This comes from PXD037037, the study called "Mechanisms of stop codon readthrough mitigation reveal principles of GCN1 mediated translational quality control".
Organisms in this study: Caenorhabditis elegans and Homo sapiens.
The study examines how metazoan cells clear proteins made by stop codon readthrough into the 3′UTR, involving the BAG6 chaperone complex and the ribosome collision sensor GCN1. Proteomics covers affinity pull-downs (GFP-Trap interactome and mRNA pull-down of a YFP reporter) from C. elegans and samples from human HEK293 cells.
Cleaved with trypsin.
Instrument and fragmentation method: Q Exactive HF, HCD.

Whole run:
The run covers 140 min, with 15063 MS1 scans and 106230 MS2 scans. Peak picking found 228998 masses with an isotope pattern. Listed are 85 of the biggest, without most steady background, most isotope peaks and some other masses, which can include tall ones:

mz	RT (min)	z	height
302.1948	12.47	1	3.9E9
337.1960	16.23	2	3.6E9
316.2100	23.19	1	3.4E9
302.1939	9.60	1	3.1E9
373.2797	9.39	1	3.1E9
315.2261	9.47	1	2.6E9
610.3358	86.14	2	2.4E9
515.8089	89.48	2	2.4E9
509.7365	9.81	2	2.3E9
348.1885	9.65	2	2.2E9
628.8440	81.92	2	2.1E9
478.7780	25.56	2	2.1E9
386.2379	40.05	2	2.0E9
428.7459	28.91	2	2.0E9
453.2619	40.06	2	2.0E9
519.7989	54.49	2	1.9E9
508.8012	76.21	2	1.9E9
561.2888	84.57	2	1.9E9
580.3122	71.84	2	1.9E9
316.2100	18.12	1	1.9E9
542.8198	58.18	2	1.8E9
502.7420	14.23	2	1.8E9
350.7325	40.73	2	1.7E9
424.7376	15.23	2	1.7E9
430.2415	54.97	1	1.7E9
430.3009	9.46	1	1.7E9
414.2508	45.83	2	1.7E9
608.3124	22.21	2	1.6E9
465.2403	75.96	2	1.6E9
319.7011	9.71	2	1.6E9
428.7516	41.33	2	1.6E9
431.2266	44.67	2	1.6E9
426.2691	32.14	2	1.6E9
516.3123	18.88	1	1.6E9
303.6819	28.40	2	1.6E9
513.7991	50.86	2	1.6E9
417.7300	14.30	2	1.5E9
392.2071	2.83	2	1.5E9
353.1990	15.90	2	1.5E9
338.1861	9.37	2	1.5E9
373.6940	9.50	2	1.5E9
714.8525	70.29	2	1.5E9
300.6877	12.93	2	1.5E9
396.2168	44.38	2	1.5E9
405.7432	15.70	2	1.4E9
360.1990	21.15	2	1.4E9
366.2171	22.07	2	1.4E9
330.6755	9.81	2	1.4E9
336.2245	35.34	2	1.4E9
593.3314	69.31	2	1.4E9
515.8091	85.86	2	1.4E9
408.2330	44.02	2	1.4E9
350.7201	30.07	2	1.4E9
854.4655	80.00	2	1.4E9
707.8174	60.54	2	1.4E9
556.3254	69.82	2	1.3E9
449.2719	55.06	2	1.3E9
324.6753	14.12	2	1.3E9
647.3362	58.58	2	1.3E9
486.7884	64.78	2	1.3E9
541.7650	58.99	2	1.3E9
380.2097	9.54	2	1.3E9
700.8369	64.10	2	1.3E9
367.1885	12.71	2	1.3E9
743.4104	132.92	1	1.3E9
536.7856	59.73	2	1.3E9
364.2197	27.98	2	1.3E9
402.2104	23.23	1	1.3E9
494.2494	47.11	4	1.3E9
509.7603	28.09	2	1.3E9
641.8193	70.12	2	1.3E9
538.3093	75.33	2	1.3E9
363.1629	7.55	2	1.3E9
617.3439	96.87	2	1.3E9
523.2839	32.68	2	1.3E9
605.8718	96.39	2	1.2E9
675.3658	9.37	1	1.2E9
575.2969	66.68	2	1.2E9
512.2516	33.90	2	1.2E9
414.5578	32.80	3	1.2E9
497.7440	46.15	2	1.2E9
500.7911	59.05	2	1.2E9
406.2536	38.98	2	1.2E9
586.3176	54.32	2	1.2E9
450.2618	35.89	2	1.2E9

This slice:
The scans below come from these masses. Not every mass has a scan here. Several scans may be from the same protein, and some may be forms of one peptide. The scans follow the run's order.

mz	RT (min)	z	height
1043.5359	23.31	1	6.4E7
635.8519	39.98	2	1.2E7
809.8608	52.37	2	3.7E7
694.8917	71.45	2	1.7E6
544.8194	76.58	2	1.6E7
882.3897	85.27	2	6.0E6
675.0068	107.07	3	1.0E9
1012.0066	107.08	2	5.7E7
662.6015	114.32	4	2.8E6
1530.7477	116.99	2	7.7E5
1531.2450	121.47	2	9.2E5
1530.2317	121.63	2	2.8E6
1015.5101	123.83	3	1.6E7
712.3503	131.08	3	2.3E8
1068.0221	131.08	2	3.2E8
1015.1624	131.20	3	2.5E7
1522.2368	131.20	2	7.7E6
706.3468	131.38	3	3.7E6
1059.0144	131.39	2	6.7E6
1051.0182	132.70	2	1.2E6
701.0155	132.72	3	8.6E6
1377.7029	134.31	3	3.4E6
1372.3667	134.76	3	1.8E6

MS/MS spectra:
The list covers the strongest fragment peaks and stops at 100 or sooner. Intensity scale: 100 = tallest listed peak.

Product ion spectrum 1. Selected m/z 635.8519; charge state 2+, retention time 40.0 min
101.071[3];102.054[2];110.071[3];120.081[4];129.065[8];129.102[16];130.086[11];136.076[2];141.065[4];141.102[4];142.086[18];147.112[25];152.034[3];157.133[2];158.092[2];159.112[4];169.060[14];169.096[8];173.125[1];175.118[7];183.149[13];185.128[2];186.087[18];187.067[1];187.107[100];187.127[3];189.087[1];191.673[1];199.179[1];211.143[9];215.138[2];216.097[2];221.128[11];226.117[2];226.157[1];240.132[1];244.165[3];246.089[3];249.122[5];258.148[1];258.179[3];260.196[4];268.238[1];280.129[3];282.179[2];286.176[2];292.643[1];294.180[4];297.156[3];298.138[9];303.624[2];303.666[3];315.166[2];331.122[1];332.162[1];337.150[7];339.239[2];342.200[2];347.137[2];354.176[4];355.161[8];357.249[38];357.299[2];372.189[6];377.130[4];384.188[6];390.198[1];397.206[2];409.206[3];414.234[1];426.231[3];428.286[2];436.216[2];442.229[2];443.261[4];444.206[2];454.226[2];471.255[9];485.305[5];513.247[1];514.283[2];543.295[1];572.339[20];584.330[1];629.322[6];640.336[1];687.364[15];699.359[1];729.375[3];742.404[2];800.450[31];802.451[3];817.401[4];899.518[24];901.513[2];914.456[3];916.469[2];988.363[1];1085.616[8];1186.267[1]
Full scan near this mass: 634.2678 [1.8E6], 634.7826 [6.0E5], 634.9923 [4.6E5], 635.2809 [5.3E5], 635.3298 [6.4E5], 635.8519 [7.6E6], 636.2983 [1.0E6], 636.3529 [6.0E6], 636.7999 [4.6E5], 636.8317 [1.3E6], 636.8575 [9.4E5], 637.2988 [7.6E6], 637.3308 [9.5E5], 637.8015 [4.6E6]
Annotation:
imm(Q) 101.071
internal GA 129.065
y1-H2O 129.102
y1-NH3 130.086
internal AP-CO 141.102
y1 147.112
a2 158.092
b2-NH3 169.060
internal AP 169.096
internal PI-CO 183.149
b2 186.087
internal PI 211.143
internal SGA 216.097
internal GAP 226.117
internal K(+58.01)V-CO 258.179
y2 260.196
internal API 282.179
internal K(+58.01)V 286.176
internal QK(+58.01) 315.166
internal DSGA 331.122
y3-H2O 339.239
b3-H2O 354.176
b3-NH3 355.161
y3 357.249
b3 372.189
internal QK(+58.01)V 414.234
y4 428.286
a4 443.261
b4-NH3 454.226
b4 471.255
y5 485.305
internal K(+58.01)VLD 514.283
y6 572.339
y7 687.364
b6 699.359
y8 800.450
y9 899.518
b9 914.456
y10 1085.616
Suggested sequence: GQK(+58.01)VLDSGAPIK
Match confidence: fair
Source protein: ATP synthase F(1) complex subunit beta, mitochondrial (ATP5F1B, P06576, Homo sapiens), if the peptide is right

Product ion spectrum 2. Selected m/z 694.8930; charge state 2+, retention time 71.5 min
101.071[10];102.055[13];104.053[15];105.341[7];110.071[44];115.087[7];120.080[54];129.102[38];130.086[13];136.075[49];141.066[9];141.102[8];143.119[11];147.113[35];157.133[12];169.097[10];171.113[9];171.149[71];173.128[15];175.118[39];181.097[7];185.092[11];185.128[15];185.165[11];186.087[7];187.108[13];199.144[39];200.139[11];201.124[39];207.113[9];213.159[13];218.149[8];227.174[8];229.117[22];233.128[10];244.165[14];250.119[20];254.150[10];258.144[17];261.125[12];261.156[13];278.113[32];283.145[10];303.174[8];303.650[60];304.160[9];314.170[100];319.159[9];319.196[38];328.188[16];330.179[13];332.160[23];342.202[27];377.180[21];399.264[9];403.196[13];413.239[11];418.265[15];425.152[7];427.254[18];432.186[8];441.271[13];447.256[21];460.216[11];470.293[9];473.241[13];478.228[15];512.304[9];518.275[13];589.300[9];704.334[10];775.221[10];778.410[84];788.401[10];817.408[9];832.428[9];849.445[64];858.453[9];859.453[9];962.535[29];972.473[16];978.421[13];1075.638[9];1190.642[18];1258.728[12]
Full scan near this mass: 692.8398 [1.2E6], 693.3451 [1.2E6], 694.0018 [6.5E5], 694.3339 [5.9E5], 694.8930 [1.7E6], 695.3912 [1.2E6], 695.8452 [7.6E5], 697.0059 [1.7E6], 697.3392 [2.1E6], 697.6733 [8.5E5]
Annotation:
y1-H2O 129.102
y1-NH3 130.086
imm(Y) 136.075
y1 147.113
a2 171.149
y2-NH3 187.108
b2 199.144
y3 261.156
b3 314.170
internal VDL 328.188
internal APY 332.160
internal DLL 342.202
internal APYA 403.196
internal DLLA 413.239
b4 427.254
internal VDLL 441.271
y4 447.256
internal YAK(+58.01)G 478.228
y7 778.410
y8 849.445
y9 962.535
y11 1190.642
Suggested sequence: VVDLLAPYAK(+58.01)GGK
Match confidence: fair
Source protein: ATP synthase F(1) complex subunit beta, mitochondrial (ATP5F1B, P06576, Homo sapiens) (or a close relative), if the peptide is right

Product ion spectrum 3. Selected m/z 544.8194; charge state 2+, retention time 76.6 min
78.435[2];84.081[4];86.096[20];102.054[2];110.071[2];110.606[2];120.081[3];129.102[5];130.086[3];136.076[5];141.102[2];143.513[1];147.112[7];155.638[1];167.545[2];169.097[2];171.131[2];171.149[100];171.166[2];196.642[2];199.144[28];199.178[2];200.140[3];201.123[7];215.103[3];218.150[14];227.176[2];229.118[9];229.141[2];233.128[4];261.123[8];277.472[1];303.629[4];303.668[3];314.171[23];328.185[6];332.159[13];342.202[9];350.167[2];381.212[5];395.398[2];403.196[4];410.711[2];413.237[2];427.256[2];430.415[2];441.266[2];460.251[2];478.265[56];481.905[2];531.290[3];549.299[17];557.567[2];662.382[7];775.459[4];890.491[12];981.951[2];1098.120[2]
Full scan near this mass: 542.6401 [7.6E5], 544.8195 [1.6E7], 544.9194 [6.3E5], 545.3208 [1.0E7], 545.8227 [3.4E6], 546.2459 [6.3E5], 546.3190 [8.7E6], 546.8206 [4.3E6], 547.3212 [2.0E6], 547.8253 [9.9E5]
Annotation:
imm(K-NH3) 84.081
imm(L/I) 86.096
y1-H2O 129.102
y1-NH3 130.086
imm(Y) 136.076
internal AP-CO 141.102
y1 147.112
internal AP 169.097
a2 171.149
b2 199.144
y2-H2O 200.140
y2-NH3 201.123
internal VD 215.103
y2 218.150
internal LL 227.176
internal DL 229.118
internal PY-CO 233.128
internal PY 261.123
b3 314.171
internal VDL 328.185
internal APY 332.159
internal DLL 342.202
y3 381.212
internal APYA 403.196
internal DLLA 413.237
b4 427.256
internal VDLL 441.266
y4-H2O 460.251
y4 478.265
y5 549.299
y6 662.382
y7 775.459
y8 890.491
Suggested sequence: VVDLLAPYAK
Match confidence: firm
Source protein: ATP synthase F(1) complex subunit beta, mitochondrial (ATP5F1B, P06576, Homo sapiens) (or a close relative)

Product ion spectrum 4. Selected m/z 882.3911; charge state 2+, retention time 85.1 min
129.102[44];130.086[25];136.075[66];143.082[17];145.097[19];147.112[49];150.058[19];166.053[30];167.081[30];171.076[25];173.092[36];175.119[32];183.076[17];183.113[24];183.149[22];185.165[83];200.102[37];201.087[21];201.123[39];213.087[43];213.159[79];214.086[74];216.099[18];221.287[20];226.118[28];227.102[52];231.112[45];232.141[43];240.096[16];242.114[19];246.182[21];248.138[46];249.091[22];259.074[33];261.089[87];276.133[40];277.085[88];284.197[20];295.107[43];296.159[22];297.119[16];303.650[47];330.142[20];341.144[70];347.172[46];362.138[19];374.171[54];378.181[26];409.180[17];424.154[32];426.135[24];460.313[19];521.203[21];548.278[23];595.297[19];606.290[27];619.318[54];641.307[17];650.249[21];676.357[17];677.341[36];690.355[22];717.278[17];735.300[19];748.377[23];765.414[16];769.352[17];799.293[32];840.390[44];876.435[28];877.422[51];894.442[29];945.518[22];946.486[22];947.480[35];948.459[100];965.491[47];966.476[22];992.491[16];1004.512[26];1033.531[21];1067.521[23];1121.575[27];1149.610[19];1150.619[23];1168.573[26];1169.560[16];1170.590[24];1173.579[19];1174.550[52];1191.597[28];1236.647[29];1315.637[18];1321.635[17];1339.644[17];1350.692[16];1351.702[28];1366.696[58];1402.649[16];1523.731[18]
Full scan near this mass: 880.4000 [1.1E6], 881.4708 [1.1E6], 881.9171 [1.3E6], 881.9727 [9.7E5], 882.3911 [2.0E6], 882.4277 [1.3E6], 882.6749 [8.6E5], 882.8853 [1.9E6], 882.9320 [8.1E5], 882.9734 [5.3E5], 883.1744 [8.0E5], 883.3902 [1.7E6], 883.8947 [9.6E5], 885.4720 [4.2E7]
Annotation:
y1 150.058
a2 248.138
y2-H2O 261.089
b2 276.133
b3-NH3 330.142
b3 347.172
y3-CH4SO 362.138
internal PEF 374.171
internal HAEA 409.180
internal EFM(+15.99) 424.154
y3 426.135
internal PEFM(+15.99) 521.203
internal PIHAE 548.278
internal PIHAEA 619.318
internal PEFM(+15.99)E 650.249
b6-H2O 676.357
b6-NH3 677.341
y6-CH4SO 735.300
b7-NH3 748.377
b7 765.414
y6 799.293
b8-H2O 876.435
b8-NH3 877.422
b8 894.442
b9-H2O 947.480
b9-NH3 948.459
b9 965.491
b11-H2O 1173.579
b11-NH3 1174.550
b11 1191.597
b12-NH3 1321.635
Suggested sequence: QFAPIHAEAPEFM(+15.99)EM
Match confidence: firm
Source protein: ATP synthase F(1) complex subunit beta, mitochondrial (ATP5F1B, P06576, Homo sapiens)

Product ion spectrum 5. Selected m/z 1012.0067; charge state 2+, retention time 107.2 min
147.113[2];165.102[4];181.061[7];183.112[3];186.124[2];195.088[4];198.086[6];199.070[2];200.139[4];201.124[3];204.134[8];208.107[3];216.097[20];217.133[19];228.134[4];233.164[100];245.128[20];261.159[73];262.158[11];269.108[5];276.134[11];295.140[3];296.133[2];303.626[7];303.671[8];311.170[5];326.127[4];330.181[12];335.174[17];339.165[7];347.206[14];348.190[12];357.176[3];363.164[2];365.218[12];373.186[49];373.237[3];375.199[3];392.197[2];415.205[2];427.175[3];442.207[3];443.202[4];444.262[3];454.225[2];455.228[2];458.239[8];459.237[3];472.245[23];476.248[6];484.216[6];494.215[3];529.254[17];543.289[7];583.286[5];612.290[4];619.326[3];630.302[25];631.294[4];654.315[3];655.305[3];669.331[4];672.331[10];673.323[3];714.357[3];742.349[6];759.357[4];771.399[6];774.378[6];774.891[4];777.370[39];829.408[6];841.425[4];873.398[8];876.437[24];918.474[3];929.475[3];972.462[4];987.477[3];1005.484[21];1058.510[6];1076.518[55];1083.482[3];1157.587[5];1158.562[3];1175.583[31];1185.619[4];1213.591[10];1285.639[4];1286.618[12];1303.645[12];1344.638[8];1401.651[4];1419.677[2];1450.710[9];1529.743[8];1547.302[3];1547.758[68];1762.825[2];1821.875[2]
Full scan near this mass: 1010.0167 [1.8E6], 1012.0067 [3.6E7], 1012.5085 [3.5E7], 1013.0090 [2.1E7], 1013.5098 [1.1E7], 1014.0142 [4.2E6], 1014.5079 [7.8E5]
Annotation:
y1 147.113
internal LS-H2O 183.112
y2-H2O 186.124
internal GH 195.088
internal SQ-H2O 198.086
internal QV-CO 200.139
internal LS 201.124
y2 204.134
internal SQ 216.097
internal PF-CO 217.133
internal QV 228.134
a2 233.164
internal PF 245.128
b2 261.159
internal HM 269.108
internal FQ 276.134
internal TGH 296.133
internal GHM 326.127
b3-H2O 330.181
y3 335.174
b3 348.190
internal QPF 373.186
internal FQV 375.199
internal TGHM 427.175
internal FTGH 443.202
y4-H2O 454.225
b4-H2O 458.239
b4 476.248
y5 529.254
internal PFQVA 543.289
y6-H2O 612.290
y6 630.302
internal PFQVAE 672.331
y7-H2O 759.357
y14^2+ 774.378
y7 777.370
y15-H2O^2+ 829.408
y8 876.437
b8-H2O 929.475
y9-H2O 987.477
y9 1005.484
y10-H2O 1058.510
y10 1076.518
y11-NH3 1158.562
y11 1175.583
y12-H2O 1285.639
y12-NH3 1286.618
y12 1303.645
y13 1450.710
y14-H2O 1529.743
y14 1547.758
Suggested sequence: FLSQPFQVAEVFTGHMGK
Match confidence: firm
Source protein: ATP synthase F(1) complex subunit beta, mitochondrial (ATP5F1B, P06576, Homo sapiens)

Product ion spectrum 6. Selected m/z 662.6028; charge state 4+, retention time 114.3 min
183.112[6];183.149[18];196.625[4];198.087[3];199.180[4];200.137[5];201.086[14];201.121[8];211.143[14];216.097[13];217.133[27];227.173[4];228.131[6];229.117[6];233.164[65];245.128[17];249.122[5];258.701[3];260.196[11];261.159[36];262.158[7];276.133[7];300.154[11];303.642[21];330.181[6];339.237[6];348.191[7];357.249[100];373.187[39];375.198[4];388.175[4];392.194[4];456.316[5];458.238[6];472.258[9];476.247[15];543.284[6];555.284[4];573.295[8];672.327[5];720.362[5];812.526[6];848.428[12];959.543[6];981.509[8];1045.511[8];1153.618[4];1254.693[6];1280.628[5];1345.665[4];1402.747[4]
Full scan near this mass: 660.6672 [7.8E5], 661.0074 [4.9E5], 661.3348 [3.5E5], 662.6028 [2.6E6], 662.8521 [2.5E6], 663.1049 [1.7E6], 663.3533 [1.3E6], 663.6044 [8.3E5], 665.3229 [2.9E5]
Compared with scan 5, this peptide measures about 624.38 Da heavier. The peaks in common include that scan's b2, b3 and b4. Moved by the same mass: that scan's y3 to 959.543 (y8 here), y5 to 1153.618 (y10 here), y6 to 1254.693 (y11 here).
Annotation:
internal LS-H2O 183.112
internal PL-CO 183.149
internal SQ-H2O 198.087
internal QV-CO 200.137
internal AE 201.086
internal LS 201.121
internal PL 211.143
internal SQ 216.097
internal PF-CO 217.133
internal QV 228.131
internal EV 229.117
a2 233.164
internal PF 245.128
internal FT 249.122
y2 260.196
b2 261.159
internal FQ 276.133
internal VAE 300.154
b3-H2O 330.181
y3-H2O 339.237
b3 348.191
y3 357.249
internal QPF 373.187
internal FQV 375.198
y4 456.316
b4-H2O 458.238
b4 476.247
b5-H2O 555.284
b5 573.295
b6 720.362
y7 812.526
b7 848.428
y8 959.543
y10 1153.618
y11 1254.693
Suggested sequence: FLSQPFQVAEVFTGHM(+15.99)GK(+58.01)LVPLK
Match confidence: fair
Source protein: ATP synthase F(1) complex subunit beta, mitochondrial (ATP5F1B, P06576, Homo sapiens), if the peptide is right

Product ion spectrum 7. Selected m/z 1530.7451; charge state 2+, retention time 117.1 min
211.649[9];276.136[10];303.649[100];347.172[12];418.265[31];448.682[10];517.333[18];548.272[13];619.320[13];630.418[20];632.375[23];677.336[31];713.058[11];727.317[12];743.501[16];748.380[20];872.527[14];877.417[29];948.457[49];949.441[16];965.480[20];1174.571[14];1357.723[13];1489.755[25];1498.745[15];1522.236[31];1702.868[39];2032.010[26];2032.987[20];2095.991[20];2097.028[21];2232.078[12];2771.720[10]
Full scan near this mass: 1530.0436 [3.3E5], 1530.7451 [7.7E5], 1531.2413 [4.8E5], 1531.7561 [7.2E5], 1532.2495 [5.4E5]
Annotation:
b2 276.136
b3 347.172
y4 418.265
y5 517.333
internal PIHAEA 619.320
y6 630.418
b6-NH3 677.336
y7 743.501
b7-NH3 748.380
b8-NH3 877.417
b9-NH3 948.457
b9 965.480
parent-CH4SO^2+ 1498.745
parent-NH3^2+ 1522.236
Suggested sequence: QFAPIHAEAPEFM(+15.99)EMSVEQEILVTGIK
Match confidence: tentative
Also possible: QFAPIHAEAPEFMEM(+15.99)SVEQEILVTGIK - tentative
Source protein: ATP synthase F(1) complex subunit beta, mitochondrial (ATP5F1B, P06576, Homo sapiens)

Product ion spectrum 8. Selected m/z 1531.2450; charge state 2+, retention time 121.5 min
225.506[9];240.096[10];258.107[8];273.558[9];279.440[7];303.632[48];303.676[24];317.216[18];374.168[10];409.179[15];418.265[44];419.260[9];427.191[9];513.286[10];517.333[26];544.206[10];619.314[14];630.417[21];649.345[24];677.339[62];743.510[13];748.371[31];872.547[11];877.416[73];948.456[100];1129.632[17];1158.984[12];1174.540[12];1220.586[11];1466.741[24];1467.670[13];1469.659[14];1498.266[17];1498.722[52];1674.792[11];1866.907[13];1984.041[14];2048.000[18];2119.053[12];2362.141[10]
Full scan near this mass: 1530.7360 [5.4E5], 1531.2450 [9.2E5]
Annotation:
internal EQ-H2O 240.096
internal EQ 258.107
y3 317.216
internal PEF 374.168
internal HAEA 409.179
y4 418.265
b4-H2O 427.191
y5 517.333
internal PIHAEA 619.314
y6 630.417
b6-H2O 677.339
y7 743.510
b7-H2O 748.371
y8 872.547
b8-H2O 877.416
b9-H2O 948.456
y10 1129.632
b11-H2O 1174.540
y26^2+ 1466.741
Suggested sequence: Q(+0.98)FAPIHAEAPEFMEM(+15.99)SVEQEILVTGIK
Match confidence: fair
Also possible: QFAPIHAEAPEFM(+15.99)EMSVEQEILVTGIK isolated at M+1 - speculative
Source protein: ATP synthase F(1) complex subunit beta, mitochondrial (ATP5F1B, P06576, Homo sapiens)

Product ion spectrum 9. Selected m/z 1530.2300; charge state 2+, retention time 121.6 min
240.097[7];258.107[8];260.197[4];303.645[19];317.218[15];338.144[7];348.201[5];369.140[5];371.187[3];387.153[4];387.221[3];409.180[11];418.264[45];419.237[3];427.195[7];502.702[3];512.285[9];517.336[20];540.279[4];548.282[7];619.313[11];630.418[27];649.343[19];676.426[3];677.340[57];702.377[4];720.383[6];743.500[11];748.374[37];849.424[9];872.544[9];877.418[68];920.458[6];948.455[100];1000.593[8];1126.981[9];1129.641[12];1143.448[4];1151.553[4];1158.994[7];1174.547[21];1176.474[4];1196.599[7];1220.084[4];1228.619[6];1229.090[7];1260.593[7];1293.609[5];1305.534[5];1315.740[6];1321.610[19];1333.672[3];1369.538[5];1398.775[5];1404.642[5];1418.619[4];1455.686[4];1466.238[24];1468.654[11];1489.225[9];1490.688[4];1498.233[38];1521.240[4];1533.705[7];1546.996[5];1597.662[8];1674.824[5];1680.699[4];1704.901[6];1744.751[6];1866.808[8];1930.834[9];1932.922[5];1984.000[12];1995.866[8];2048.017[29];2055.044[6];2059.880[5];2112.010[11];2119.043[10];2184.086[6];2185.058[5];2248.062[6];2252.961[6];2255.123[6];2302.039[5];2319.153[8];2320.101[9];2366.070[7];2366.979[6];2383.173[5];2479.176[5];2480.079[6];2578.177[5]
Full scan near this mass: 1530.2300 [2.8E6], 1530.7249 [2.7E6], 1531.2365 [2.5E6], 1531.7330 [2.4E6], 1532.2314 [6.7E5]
Annotation:
internal EQ-H2O 240.097
internal EQ 258.107
y2 260.197
y3 317.218
internal HAE 338.144
internal PIH 348.201
internal EQE-H2O 369.140
internal EQE 387.153
b4-H2O 409.180
y4 418.264
internal APIH 419.237
b4 427.195
a5 512.285
y5 517.336
b5 540.279
internal PIHAE 548.282
y6 630.418
a6 649.343
b6 677.340
a7 720.383
y7 743.500
b7 748.374
a8 849.424
y8 872.544
b8 877.418
a9 920.458
b9 948.455
y9 1000.593
y10 1129.641
b20^2+ 1158.994
b11 1174.547
y22^2+ 1260.593
y12 1315.740
b12 1321.610
y13-CH4SO 1398.775
b13 1468.654
parent-CH4SO^2+ 1498.233
parent-H2O^2+ 1521.240
b14-CH4SO 1533.705
b15 1744.751
b17 1930.834
b18-CH4SO 1995.866
y18-CH4SO 2048.017
b18 2059.880
y18 2112.010
b20-CH4SO 2252.961
b21-CH4SO 2366.070
Suggested sequence: (-17.03)-QFAPIHAEAPEFM(+15.99)EM(+15.99)SVEQEILVTGIK
Match confidence: firm
Source protein: ATP synthase F(1) complex subunit beta, mitochondrial (ATP5F1B, P06576, Homo sapiens)

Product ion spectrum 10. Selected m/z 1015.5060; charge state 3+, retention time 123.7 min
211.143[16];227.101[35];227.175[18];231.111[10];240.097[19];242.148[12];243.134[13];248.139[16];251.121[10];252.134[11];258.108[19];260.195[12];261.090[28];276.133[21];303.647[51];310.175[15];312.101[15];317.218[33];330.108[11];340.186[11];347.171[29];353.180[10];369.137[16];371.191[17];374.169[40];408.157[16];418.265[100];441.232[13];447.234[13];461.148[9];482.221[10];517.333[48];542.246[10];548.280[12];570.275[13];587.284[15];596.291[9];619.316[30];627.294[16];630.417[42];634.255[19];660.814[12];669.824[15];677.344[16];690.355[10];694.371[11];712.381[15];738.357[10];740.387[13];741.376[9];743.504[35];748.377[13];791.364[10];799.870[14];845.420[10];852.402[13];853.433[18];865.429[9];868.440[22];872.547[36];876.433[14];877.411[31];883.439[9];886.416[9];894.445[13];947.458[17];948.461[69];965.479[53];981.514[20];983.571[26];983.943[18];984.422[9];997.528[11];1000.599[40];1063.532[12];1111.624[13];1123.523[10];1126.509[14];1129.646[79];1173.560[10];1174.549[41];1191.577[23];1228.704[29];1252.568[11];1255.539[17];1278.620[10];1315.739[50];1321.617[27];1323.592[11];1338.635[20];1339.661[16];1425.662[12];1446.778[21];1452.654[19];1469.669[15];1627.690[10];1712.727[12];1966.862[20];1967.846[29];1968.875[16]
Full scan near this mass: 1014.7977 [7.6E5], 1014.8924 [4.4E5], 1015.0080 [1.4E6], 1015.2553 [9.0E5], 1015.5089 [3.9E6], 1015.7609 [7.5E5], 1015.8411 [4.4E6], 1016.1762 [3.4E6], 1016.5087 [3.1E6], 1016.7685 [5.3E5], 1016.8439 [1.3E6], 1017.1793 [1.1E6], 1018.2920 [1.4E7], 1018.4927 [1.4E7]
Against scan 9, the neutral mass is about 14.95 Da lighter. Recurring here: that scan's y4, y5, y6, y7, y8, y9, y10 and y12.
Annotation:
internal PI 211.143
internal PE 227.101
internal IL 227.175
internal EQ-H2O 240.097
internal EI 243.134
a2 248.139
internal EQ 258.108
y2 260.195
internal ME 261.090
b2 276.133
y3 317.218
b3 347.171
internal QEI-H2O 353.180
internal QEI 371.191
internal PEF 374.169
internal EFM 408.157
y4 418.265
y5 517.333
internal PIHAE 548.280
b11-H2O^2+ 587.284
b11^2+ 596.291
internal PIHAEA 619.316
y6 630.417
internal PEFME 634.255
b12-H2O^2+ 660.814
b12^2+ 669.824
b6-NH3 677.344
b6 694.371
y7 743.504
b7-NH3 748.377
b14-NH3^2+ 791.364
b14^2+ 799.870
y15-NH3^2+ 845.420
y8 872.547
b8-H2O 876.433
b8-NH3 877.411
b8 894.445
b9-H2O 947.458
b9-NH3 948.461
b9 965.479
y9-NH3 983.571
y9 1000.599
y10-H2O 1111.624
y10 1129.646
b11-H2O 1173.560
b11-NH3 1174.549
b11 1191.577
y11 1228.704
y12 1315.739
b12-NH3 1321.617
b12 1338.635
y13 1446.778
b13-NH3 1452.654
b13 1469.669
b15-NH3 1712.727
Suggested sequence: QFAPIHAEAPEFMEMSVEQEILVTGIK
Match confidence: firm
Source protein: ATP synthase F(1) complex subunit beta, mitochondrial (ATP5F1B, P06576, Homo sapiens)

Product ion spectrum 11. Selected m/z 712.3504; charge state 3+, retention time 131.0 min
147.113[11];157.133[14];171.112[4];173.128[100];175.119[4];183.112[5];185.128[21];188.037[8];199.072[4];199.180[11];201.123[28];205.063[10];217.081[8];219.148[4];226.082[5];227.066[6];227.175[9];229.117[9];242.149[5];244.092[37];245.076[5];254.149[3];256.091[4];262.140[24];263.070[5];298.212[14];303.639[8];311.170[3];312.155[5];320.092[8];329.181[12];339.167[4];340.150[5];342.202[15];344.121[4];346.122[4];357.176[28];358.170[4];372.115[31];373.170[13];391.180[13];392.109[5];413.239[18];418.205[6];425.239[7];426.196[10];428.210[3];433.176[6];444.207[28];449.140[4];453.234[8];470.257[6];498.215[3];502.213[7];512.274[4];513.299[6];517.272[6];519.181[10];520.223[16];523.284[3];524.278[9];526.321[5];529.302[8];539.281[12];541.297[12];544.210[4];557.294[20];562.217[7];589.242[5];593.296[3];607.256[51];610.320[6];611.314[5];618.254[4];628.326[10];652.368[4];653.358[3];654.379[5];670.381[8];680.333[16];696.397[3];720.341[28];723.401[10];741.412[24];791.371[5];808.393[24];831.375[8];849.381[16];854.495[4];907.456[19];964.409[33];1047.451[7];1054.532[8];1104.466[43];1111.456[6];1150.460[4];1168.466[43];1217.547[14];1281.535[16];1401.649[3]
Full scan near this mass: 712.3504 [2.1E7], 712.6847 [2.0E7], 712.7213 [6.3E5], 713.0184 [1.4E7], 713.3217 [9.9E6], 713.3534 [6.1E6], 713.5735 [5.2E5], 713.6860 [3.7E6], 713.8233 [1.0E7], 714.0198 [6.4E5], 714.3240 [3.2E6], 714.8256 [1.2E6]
Annotation:
y1 147.113
internal IA-CO 157.133
internal LG 171.112
a2 173.128
b2-H2O 183.112
internal IA 185.128
internal SE-H2O 199.072
internal II-CO 199.180
b2 201.123
internal GM(+15.99) 205.063
internal SE 217.081
internal DE-H2O 227.066
internal II 227.175
internal DI 229.117
internal LQ 242.149
internal QD 244.092
internal DE 245.076
y2 262.140
internal M(+15.99)D 263.070
internal IIA 298.212
b3-H2O 311.170
b3-NH3 312.155
internal GM(+15.99)D 320.092
b3 329.181
internal DII 342.202
internal SEE 346.122
internal LQD 357.176
y3-H2O 373.170
y3 391.180
internal M(+15.99)DE 392.109
internal DIIA 413.239
b4-H2O 426.196
internal LGM(+15.99)D 433.176
b4 444.207
internal LQDI 470.257
y4-H2O 502.213
y4 520.223
b5-H2O 539.281
b5 557.294
y5-H2O 589.242
y5 607.256
b6-H2O 652.368
b6-NH3 653.358
b6 670.381
y6 720.341
b7-H2O 723.401
b7 741.412
y7-H2O 831.375
y7 849.381
b8 854.495
y8 964.409
y9-CH4SO 1047.451
y10-CH4SO 1104.466
y9 1111.456
y10-H2O 1150.460
y10 1168.466
y11-CH4SO 1217.547
y11 1281.535
Suggested sequence: SLQDIIAILGM(+15.99)DELSEEDK
Match confidence: firm
Source protein: ATP synthase F(1) complex subunit beta, mitochondrial (ATP5F1B, P06576, Homo sapiens) (or a close relative)

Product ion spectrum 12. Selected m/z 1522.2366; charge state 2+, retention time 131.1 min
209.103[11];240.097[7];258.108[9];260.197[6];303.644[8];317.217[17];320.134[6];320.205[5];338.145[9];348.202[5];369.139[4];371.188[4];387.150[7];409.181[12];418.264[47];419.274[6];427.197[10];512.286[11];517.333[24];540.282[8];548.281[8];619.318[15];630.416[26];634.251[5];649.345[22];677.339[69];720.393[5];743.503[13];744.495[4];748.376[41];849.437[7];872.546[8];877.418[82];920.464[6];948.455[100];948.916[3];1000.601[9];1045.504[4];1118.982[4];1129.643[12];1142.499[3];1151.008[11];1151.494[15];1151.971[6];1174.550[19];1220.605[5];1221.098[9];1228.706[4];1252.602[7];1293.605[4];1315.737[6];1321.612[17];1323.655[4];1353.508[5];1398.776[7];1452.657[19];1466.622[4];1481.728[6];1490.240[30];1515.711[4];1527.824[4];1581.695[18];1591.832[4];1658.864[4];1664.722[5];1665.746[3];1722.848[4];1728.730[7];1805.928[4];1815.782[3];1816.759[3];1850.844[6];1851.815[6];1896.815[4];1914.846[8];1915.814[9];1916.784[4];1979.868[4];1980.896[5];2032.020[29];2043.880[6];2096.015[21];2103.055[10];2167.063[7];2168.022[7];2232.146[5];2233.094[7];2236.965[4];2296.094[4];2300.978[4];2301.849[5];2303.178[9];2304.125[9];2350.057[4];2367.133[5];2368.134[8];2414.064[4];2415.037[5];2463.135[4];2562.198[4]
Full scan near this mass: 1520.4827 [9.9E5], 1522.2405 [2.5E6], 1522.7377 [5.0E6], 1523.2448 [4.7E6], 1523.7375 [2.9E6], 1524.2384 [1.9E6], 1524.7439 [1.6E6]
Against scan 9, the neutral mass is about 15.99 Da lighter. Shared peaks include scan 9's y4, y5, y6, y7, y8, y9, y10 and y12. Shifted by that mass, divided by the ion's charge: scan 9's b13 to 1452.657, b15 to 1728.730, b17 to 1914.846, b18 to 2043.880, b20^2+ to 1151.008.
Annotation:
internal HA 209.103
internal EQ-H2O 240.097
internal EQ 258.108
y2 260.197
y3 317.217
internal HAE-H2O 320.134
internal HAE 338.145
internal PIH 348.202
internal EQE-H2O 369.139
internal EQE 387.150
b4-H2O 409.181
y4 418.264
b4 427.197
a5 512.286
y5 517.333
b5 540.282
internal PIHAE 548.281
internal PIHAEA 619.318
y6 630.416
internal PEFME 634.251
a6 649.345
b6 677.339
y7 743.503
b7 748.376
y8 872.546
b8 877.418
a9 920.464
b9 948.455
b17-H2O^2+ 948.916
y9 1000.601
b10 1045.504
y10 1129.643
b20^2+ 1151.008
b11 1174.550
y22-CH4SO^2+ 1220.605
y22-CH4SO^2+ isotope 1221.098
y11 1228.706
y22^2+ 1252.602
y12 1315.737
b12 1321.612
y13-CH4SO 1398.776
b13 1452.657
parent-CH4SO^2+ 1490.240
y14-CH4SO 1527.824
b14 1581.695
y14 1591.832
y15-CH4SO 1658.864
y15 1722.848
b15 1728.730
y16-CH4SO 1805.928
b16 1815.782
b17-CH4SO 1850.844
b17-H2O 1896.815
b17 1914.846
b18-CH4SO 1979.868
y18-CH4SO 2032.020
b18 2043.880
y18 2096.015
y19-CH4SO 2103.055
y19 2167.063
b20-CH4SO 2236.965
y20 2296.094
b20 2300.978
b21-CH4SO 2350.057
y21 2367.133
y21 isotope 2368.134
b21 2414.064
b22-CH4SO 2463.135
Suggested sequence: (-17.03)-QFAPIHAEAPEFMEM(+15.99)SVEQEILVTGIK
Match confidence: firm
Source protein: ATP synthase F(1) complex subunit beta, mitochondrial (ATP5F1B, P06576, Homo sapiens)

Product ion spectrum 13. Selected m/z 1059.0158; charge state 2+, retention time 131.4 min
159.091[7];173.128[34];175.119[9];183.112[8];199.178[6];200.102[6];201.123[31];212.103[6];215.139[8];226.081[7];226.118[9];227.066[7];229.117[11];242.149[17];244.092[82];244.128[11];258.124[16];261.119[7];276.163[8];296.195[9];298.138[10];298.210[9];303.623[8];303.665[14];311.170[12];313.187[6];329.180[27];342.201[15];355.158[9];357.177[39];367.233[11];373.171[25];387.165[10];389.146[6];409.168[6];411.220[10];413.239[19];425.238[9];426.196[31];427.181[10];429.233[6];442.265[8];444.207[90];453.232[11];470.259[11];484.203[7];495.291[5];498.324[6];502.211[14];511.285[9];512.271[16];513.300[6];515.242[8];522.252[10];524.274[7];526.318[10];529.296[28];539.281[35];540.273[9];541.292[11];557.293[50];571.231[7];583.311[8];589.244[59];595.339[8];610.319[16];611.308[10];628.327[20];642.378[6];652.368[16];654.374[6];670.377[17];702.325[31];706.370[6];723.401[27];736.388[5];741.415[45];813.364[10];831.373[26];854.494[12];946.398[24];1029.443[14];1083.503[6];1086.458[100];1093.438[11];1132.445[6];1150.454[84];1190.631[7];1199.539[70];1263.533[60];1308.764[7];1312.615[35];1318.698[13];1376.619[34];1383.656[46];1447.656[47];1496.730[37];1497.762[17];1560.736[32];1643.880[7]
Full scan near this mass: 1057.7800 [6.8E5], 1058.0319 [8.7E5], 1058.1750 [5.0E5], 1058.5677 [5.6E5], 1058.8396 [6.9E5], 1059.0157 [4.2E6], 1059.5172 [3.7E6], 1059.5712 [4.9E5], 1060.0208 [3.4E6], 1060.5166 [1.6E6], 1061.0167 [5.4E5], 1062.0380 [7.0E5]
Compared with scan 11, this peptide measures about 18.01 Da lighter. The peaks in common include that scan's b2, b3, b4, b5, b6, b7 and b8. Shifted by that mass: scan 11's y2 to 244.128, y3 to 373.171, y4 to 502.211, y5 to 589.244, y6 to 702.325.
Annotation:
a2 173.128
b2-H2O 183.112
b2 201.123
y2-H2O 226.118
internal ED(-18.01) 227.066
internal DI 229.117
internal LQ 242.149
internal QD 244.092
y2 244.128
internal IIA 298.210
b3-H2O 311.170
b3 329.180
internal DII 342.201
y3-H2O 355.158
internal LQD 357.177
y3 373.171
internal DIIA 413.239
b4-H2O 426.196
b4-NH3 427.181
b4 444.207
internal LQDI 470.259
y4-H2O 484.203
y4 502.211
a5 529.296
b5-H2O 539.281
b5 557.293
y5-H2O 571.231
y5 589.244
a6 642.378
b6-H2O 652.368
b6 670.377
y6 702.325
b7-H2O 723.401
b7 741.415
y7-H2O 813.364
y7 831.373
b8 854.494
y8 946.398
y10-CH4SO 1086.458
y9 1093.438
y10-H2O 1132.445
y10 1150.454
y11-CH4SO 1199.539
y11 1263.533
y12-CH4SO 1312.615
y12 1376.619
y13-CH4SO 1383.656
y13 1447.656
y14 1560.736
Suggested sequence: SLQDIIAILGM(+15.99)DELSEED(-18.01)K
Match confidence: good
Source protein: ATP synthase F(1) complex subunit beta, mitochondrial (ATP5F1B, P06576, Homo sapiens) (or a close relative)

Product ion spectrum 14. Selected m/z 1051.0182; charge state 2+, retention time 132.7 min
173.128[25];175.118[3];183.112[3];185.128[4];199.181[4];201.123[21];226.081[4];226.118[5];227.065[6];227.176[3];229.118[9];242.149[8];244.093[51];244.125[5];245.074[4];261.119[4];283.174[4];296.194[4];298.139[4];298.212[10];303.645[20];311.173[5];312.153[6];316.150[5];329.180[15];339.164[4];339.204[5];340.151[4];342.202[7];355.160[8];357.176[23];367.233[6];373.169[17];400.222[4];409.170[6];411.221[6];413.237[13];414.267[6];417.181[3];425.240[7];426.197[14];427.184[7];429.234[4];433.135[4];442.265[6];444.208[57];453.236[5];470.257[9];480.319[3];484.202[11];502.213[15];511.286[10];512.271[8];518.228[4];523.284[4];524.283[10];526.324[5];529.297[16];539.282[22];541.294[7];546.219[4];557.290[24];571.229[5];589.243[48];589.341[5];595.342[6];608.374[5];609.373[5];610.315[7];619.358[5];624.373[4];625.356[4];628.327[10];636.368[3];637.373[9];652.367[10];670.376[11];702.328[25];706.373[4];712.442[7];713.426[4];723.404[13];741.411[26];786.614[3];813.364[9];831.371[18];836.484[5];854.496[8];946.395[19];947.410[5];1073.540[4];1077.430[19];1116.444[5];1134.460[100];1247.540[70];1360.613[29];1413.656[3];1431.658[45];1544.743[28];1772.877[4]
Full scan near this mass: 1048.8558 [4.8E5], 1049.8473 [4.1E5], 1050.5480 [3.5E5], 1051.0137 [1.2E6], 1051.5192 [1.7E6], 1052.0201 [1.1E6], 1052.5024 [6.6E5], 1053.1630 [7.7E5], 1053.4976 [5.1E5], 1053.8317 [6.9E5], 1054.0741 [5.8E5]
Relative to scan 13, this peptide measures about 16.00 Da lighter. The peaks in common include scan 13's b8, y2, y3, y4, y5, y6, y7 and y8. Shifted by that mass: that scan's y9 to 1077.430, y10 to 1134.460, y11 to 1247.540, y12 to 1360.613, y13 to 1431.658.
Annotation:
a2 173.128
b2-H2O 183.112
internal IA 185.128
internal II-CO 199.181
b2 201.123
y2-H2O 226.118
internal ED(-18.01) 227.065
internal II 227.176
internal DI 229.118
internal LQ 242.149
internal QD 244.093
y2 244.125
internal DE 245.074
internal IIA 298.212
b3-H2O 311.173
b3-NH3 312.153
b3 329.180
internal DII 342.202
y3-H2O 355.160
internal LQD 357.176
y3 373.169
internal DIIA 413.237
internal LGMD 417.181
b4-H2O 426.197
b4-NH3 427.184
internal GMDE 433.135
b4 444.208
internal LQDI 470.257
y4-H2O 484.202
y4 502.213
a5 529.297
b5-H2O 539.282
b5 557.290
y5-H2O 571.229
y5 589.243
b6-H2O 652.367
b6 670.376
y6 702.328
b7-H2O 723.404
b7 741.411
y7-H2O 813.364
y7 831.371
b8-H2O 836.484
b8 854.496
y8 946.395
y9 1077.430
y10-H2O 1116.444
y10 1134.460
y11 1247.540
y12 1360.613
y13-H2O 1413.656
y13 1431.658
y14 1544.743
Suggested sequence: SLQDIIAILGMDELSEED(-18.01)K
Match confidence: good
Source protein: ATP synthase F(1) complex subunit beta, mitochondrial (ATP5F1B, P06576, Homo sapiens) (or a close relative)

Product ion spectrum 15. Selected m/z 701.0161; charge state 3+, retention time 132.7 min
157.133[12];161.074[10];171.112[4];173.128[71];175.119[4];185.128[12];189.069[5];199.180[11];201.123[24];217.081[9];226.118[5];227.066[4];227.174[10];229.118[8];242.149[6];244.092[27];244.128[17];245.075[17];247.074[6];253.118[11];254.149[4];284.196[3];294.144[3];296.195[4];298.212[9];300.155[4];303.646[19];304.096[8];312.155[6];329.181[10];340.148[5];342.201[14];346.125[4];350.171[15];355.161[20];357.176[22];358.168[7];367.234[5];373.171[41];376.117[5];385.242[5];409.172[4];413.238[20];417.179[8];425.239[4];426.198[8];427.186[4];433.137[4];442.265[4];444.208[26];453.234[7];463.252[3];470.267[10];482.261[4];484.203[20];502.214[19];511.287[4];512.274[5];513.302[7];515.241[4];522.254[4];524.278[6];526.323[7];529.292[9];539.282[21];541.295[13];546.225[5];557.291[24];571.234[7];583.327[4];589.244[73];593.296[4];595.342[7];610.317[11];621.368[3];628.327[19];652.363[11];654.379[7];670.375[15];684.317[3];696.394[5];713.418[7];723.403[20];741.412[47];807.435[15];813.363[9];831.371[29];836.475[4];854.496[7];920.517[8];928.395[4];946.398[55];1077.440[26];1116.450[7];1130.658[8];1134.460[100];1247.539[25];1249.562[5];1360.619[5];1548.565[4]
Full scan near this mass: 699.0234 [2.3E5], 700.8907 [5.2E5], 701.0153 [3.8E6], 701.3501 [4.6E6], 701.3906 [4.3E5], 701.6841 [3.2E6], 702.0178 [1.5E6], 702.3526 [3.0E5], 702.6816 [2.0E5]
The same neutral mass as scan 14, in a different charge state and at about the same time. The peaks in common include scan 14's y4, y5, y7, y8, y9, y10, y11 and y12.
Annotation:
internal IA-CO 157.133
internal GM-CO 161.074
internal LG 171.112
a2 173.128
internal IA 185.128
internal GM 189.069
internal II-CO 199.180
b2 201.123
internal SE 217.081
y2-H2O 226.118
internal ED(-18.01) 227.066
internal II 227.174
internal DI 229.118
internal LQ 242.149
internal QD 244.092
y2 244.128
internal DE 245.075
internal MD 247.074
internal ILG 284.196
internal IIA 298.212
internal GMD 304.096
b3-NH3 312.155
b3 329.181
internal DII 342.201
internal SEE 346.125
y3-H2O 355.161
internal LQD 357.176
y3 373.171
internal MDE 376.117
internal DIIA 413.238
internal LGMD 417.179
b4-H2O 426.198
b4-NH3 427.186
internal GMDE 433.137
b4 444.208
y4-H2O 484.203
y4 502.214
b5-H2O 539.282
b5 557.291
y5-H2O 571.234
y5 589.244
b6-H2O 652.363
b6 670.375
y6-H2O 684.317
a7 713.418
b7-H2O 723.403
b7 741.412
y7-H2O 813.363
y7 831.371
b8 854.496
y8-H2O 928.395
y8 946.398
y9 1077.440
y10-H2O 1116.450
y10 1134.460
y11 1247.539
y12 1360.619
Suggested sequence: SLQDIIAILGMDELSEED(-18.01)K
Match confidence: good
Source protein: ATP synthase F(1) complex subunit beta, mitochondrial (ATP5F1B, P06576, Homo sapiens) (or a close relative)

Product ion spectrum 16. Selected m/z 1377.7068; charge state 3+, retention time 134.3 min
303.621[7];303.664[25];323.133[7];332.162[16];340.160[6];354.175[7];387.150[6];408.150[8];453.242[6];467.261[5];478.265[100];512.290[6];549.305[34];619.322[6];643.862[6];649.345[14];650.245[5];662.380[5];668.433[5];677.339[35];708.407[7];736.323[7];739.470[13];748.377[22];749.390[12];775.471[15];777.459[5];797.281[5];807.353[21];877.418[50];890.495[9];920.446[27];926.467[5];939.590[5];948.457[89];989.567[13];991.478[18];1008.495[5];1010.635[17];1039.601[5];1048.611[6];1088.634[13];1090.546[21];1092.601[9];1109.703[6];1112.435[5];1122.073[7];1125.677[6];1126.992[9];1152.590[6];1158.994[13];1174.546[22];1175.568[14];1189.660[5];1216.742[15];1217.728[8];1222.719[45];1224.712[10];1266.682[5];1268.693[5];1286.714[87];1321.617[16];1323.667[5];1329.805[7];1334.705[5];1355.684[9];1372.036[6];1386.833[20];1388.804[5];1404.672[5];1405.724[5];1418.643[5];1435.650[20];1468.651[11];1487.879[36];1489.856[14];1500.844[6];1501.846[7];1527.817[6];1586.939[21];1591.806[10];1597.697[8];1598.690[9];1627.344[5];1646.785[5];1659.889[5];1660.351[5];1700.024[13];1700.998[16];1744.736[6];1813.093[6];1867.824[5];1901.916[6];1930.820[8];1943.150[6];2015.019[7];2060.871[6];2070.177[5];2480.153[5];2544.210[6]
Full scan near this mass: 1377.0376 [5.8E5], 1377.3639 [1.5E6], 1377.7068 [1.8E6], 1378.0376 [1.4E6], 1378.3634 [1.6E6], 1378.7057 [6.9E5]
Annotation:
internal APY 332.162
internal EQE 387.150
y4 478.265
y5 549.305
internal PIHAEA 619.322
internal PEFM(+15.99)E 650.245
y6 662.380
b6-NH3 677.339
b7-NH3 748.377
y7 775.471
b8-NH3 877.418
y8 890.495
b9-NH3 948.457
y9 989.567
y10 1088.634
b11-NH3 1174.546
y11 1216.742
b12-NH3 1321.617
y12 1329.805
y13 1386.833
b13-NH3 1468.651
y14 1487.879
y15 1586.939
b14-NH3 1597.697
b14-NH3 isotope 1598.690
y16 1700.024
y17 1813.093
b18 2060.871
b22 2544.210
Suggested sequence: QFAPIHAEAPEFM(+15.99)EMSVEQEILVTGIKVVDLLAPYAK isolated at M+1
Match confidence: fair
Also possible: Q(+0.98)FAPIHAEAPEFMEM(+15.99)SVEQEILVTGIKVVDLLAPYAK - speculative; QFAPIHAEAPEFMEM(+15.99)SVEQEILVTGIKVVDLLAPYAK isolated at M+1 - speculative
Source protein: ATP synthase F(1) complex subunit beta, mitochondrial (ATP5F1B, P06576, Homo sapiens)

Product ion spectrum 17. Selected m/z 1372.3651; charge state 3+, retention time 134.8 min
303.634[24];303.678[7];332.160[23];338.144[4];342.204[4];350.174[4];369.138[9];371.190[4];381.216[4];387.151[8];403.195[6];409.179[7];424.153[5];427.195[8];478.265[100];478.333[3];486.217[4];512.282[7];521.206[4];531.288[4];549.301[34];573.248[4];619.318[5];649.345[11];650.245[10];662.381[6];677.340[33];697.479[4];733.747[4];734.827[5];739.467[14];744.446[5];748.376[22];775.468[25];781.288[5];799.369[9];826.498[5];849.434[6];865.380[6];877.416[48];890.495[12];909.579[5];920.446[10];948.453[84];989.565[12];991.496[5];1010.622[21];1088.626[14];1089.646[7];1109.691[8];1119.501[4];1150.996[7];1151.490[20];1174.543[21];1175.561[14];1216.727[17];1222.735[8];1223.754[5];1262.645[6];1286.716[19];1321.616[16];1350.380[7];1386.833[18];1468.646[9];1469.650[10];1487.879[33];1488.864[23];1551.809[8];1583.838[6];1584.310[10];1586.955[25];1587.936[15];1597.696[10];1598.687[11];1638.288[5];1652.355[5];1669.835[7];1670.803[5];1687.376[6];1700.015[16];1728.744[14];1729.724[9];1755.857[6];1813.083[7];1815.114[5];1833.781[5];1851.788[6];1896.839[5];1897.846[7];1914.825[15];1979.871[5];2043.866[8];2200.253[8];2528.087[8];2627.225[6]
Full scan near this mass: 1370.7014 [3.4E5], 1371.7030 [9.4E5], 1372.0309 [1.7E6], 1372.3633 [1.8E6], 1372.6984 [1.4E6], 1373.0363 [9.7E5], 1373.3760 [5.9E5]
Annotation:
internal APY 332.160
internal HAE 338.144
internal EQE-H2O 369.138
internal QEI 371.190
y3 381.216
internal EQE 387.151
internal APYA 403.195
internal HAEA 409.179
b4-H2O 427.195
y4 478.265
internal VEQE 486.217
y5 549.301
internal PIHAEA 619.318
y6 662.381
b6-H2O 677.340
y14^2+ 744.446
b7-H2O 748.376
y7 775.468
b8-H2O 877.416
y8 890.495
b9-H2O 948.453
y9 989.565
y10 1088.626
b11-H2O 1174.543
y11 1216.727
b12-H2O 1321.616
y13 1386.833
y14 1487.879
y15 1586.955
b30^2+ 1670.803
y16 1700.015
y17 1813.083
Suggested sequence: Q(+0.98)FAPIHAEAPEFMEMSVEQEILVTGIKVVDLLAPYAK
Match confidence: tentative
Also possible: QFAPIHAEAPEFMEMSVEQ(+0.98)EILVTGIKVVDLLAPYAK - speculative; QFAPIHAEAPEFMEMSVEQEILVTGIKVVDLLAPYAK isolated at M+1 - speculative
Source protein: ATP synthase F(1) complex subunit beta, mitochondrial (ATP5F1B, P06576, Homo sapiens)

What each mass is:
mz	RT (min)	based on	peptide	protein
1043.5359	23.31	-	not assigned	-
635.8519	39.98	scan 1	GQK(+58.01)VLDSGAPIK (uncertain)	ATP5F1B, if the peptide is right
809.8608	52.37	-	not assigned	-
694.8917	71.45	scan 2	VVDLLAPYAK(+58.01)GGK (uncertain)	ATP5F1B (or a close relative), if the peptide is right
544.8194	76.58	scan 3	VVDLLAPYAK	ATP5F1B (or a close relative)
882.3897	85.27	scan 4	QFAPIHAEAPEFM(+15.99)EM	ATP5F1B
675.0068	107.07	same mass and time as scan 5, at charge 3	FLSQPFQVAEVFTGHMGK	ATP5F1B
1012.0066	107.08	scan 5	FLSQPFQVAEVFTGHMGK	ATP5F1B
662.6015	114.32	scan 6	FLSQPFQVAEVFTGHM(+15.99)GK(+58.01)LVPLK (uncertain)	ATP5F1B, if the peptide is right
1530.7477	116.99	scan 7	QFAPIHAEAPEFM(+15.99)EMSVEQEILVTGIK (site uncertain)	ATP5F1B
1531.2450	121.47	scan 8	Q(+0.98)FAPIHAEAPEFMEM(+15.99)SVEQEILVTGIK (modification uncertain)	ATP5F1B
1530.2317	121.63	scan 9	(-17.03)-QFAPIHAEAPEFM(+15.99)EM(+15.99)SVEQEILVTGIK	ATP5F1B
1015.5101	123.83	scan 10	QFAPIHAEAPEFMEMSVEQEILVTGIK	ATP5F1B
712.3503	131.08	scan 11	SLQDIIAILGM(+15.99)DELSEEDK	ATP5F1B (or a close relative)
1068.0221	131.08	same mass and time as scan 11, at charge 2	SLQDIIAILGM(+15.99)DELSEEDK	ATP5F1B (or a close relative)
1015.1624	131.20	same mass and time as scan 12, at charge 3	(-17.03)-QFAPIHAEAPEFMEM(+15.99)SVEQEILVTGIK	ATP5F1B
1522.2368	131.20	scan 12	(-17.03)-QFAPIHAEAPEFMEM(+15.99)SVEQEILVTGIK	ATP5F1B
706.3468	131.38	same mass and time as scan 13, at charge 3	SLQDIIAILGM(+15.99)DELSEED(-18.01)K	ATP5F1B (or a close relative)
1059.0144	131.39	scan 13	SLQDIIAILGM(+15.99)DELSEED(-18.01)K	ATP5F1B (or a close relative)
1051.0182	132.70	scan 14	SLQDIIAILGMDELSEED(-18.01)K	ATP5F1B (or a close relative)
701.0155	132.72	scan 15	SLQDIIAILGMDELSEED(-18.01)K	ATP5F1B (or a close relative)
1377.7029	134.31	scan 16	QFAPIHAEAPEFM(+15.99)EMSVEQEILVTGIKVVDLLAPYAK isolated at M+1 (modification uncertain)	ATP5F1B
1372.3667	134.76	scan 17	Q(+0.98)FAPIHAEAPEFMEMSVEQEILVTGIKVVDLLAPYAK (uncertain)	ATP5F1B

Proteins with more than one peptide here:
- Scans 3, 4, 5, 7, 8, 9, 10, 11, 12, 13, 14, 15, 16 and 17: 6 peptides of ATP synthase F(1) complex subunit beta, mitochondrial (ATP5F1B, P06576, Homo sapiens). These scans cover residues 162-198, 433-451 and 463-480 of its 529 residues. 2 of the peptides could also come from a close relative. Scans 1, 2 and 6 may belong here too.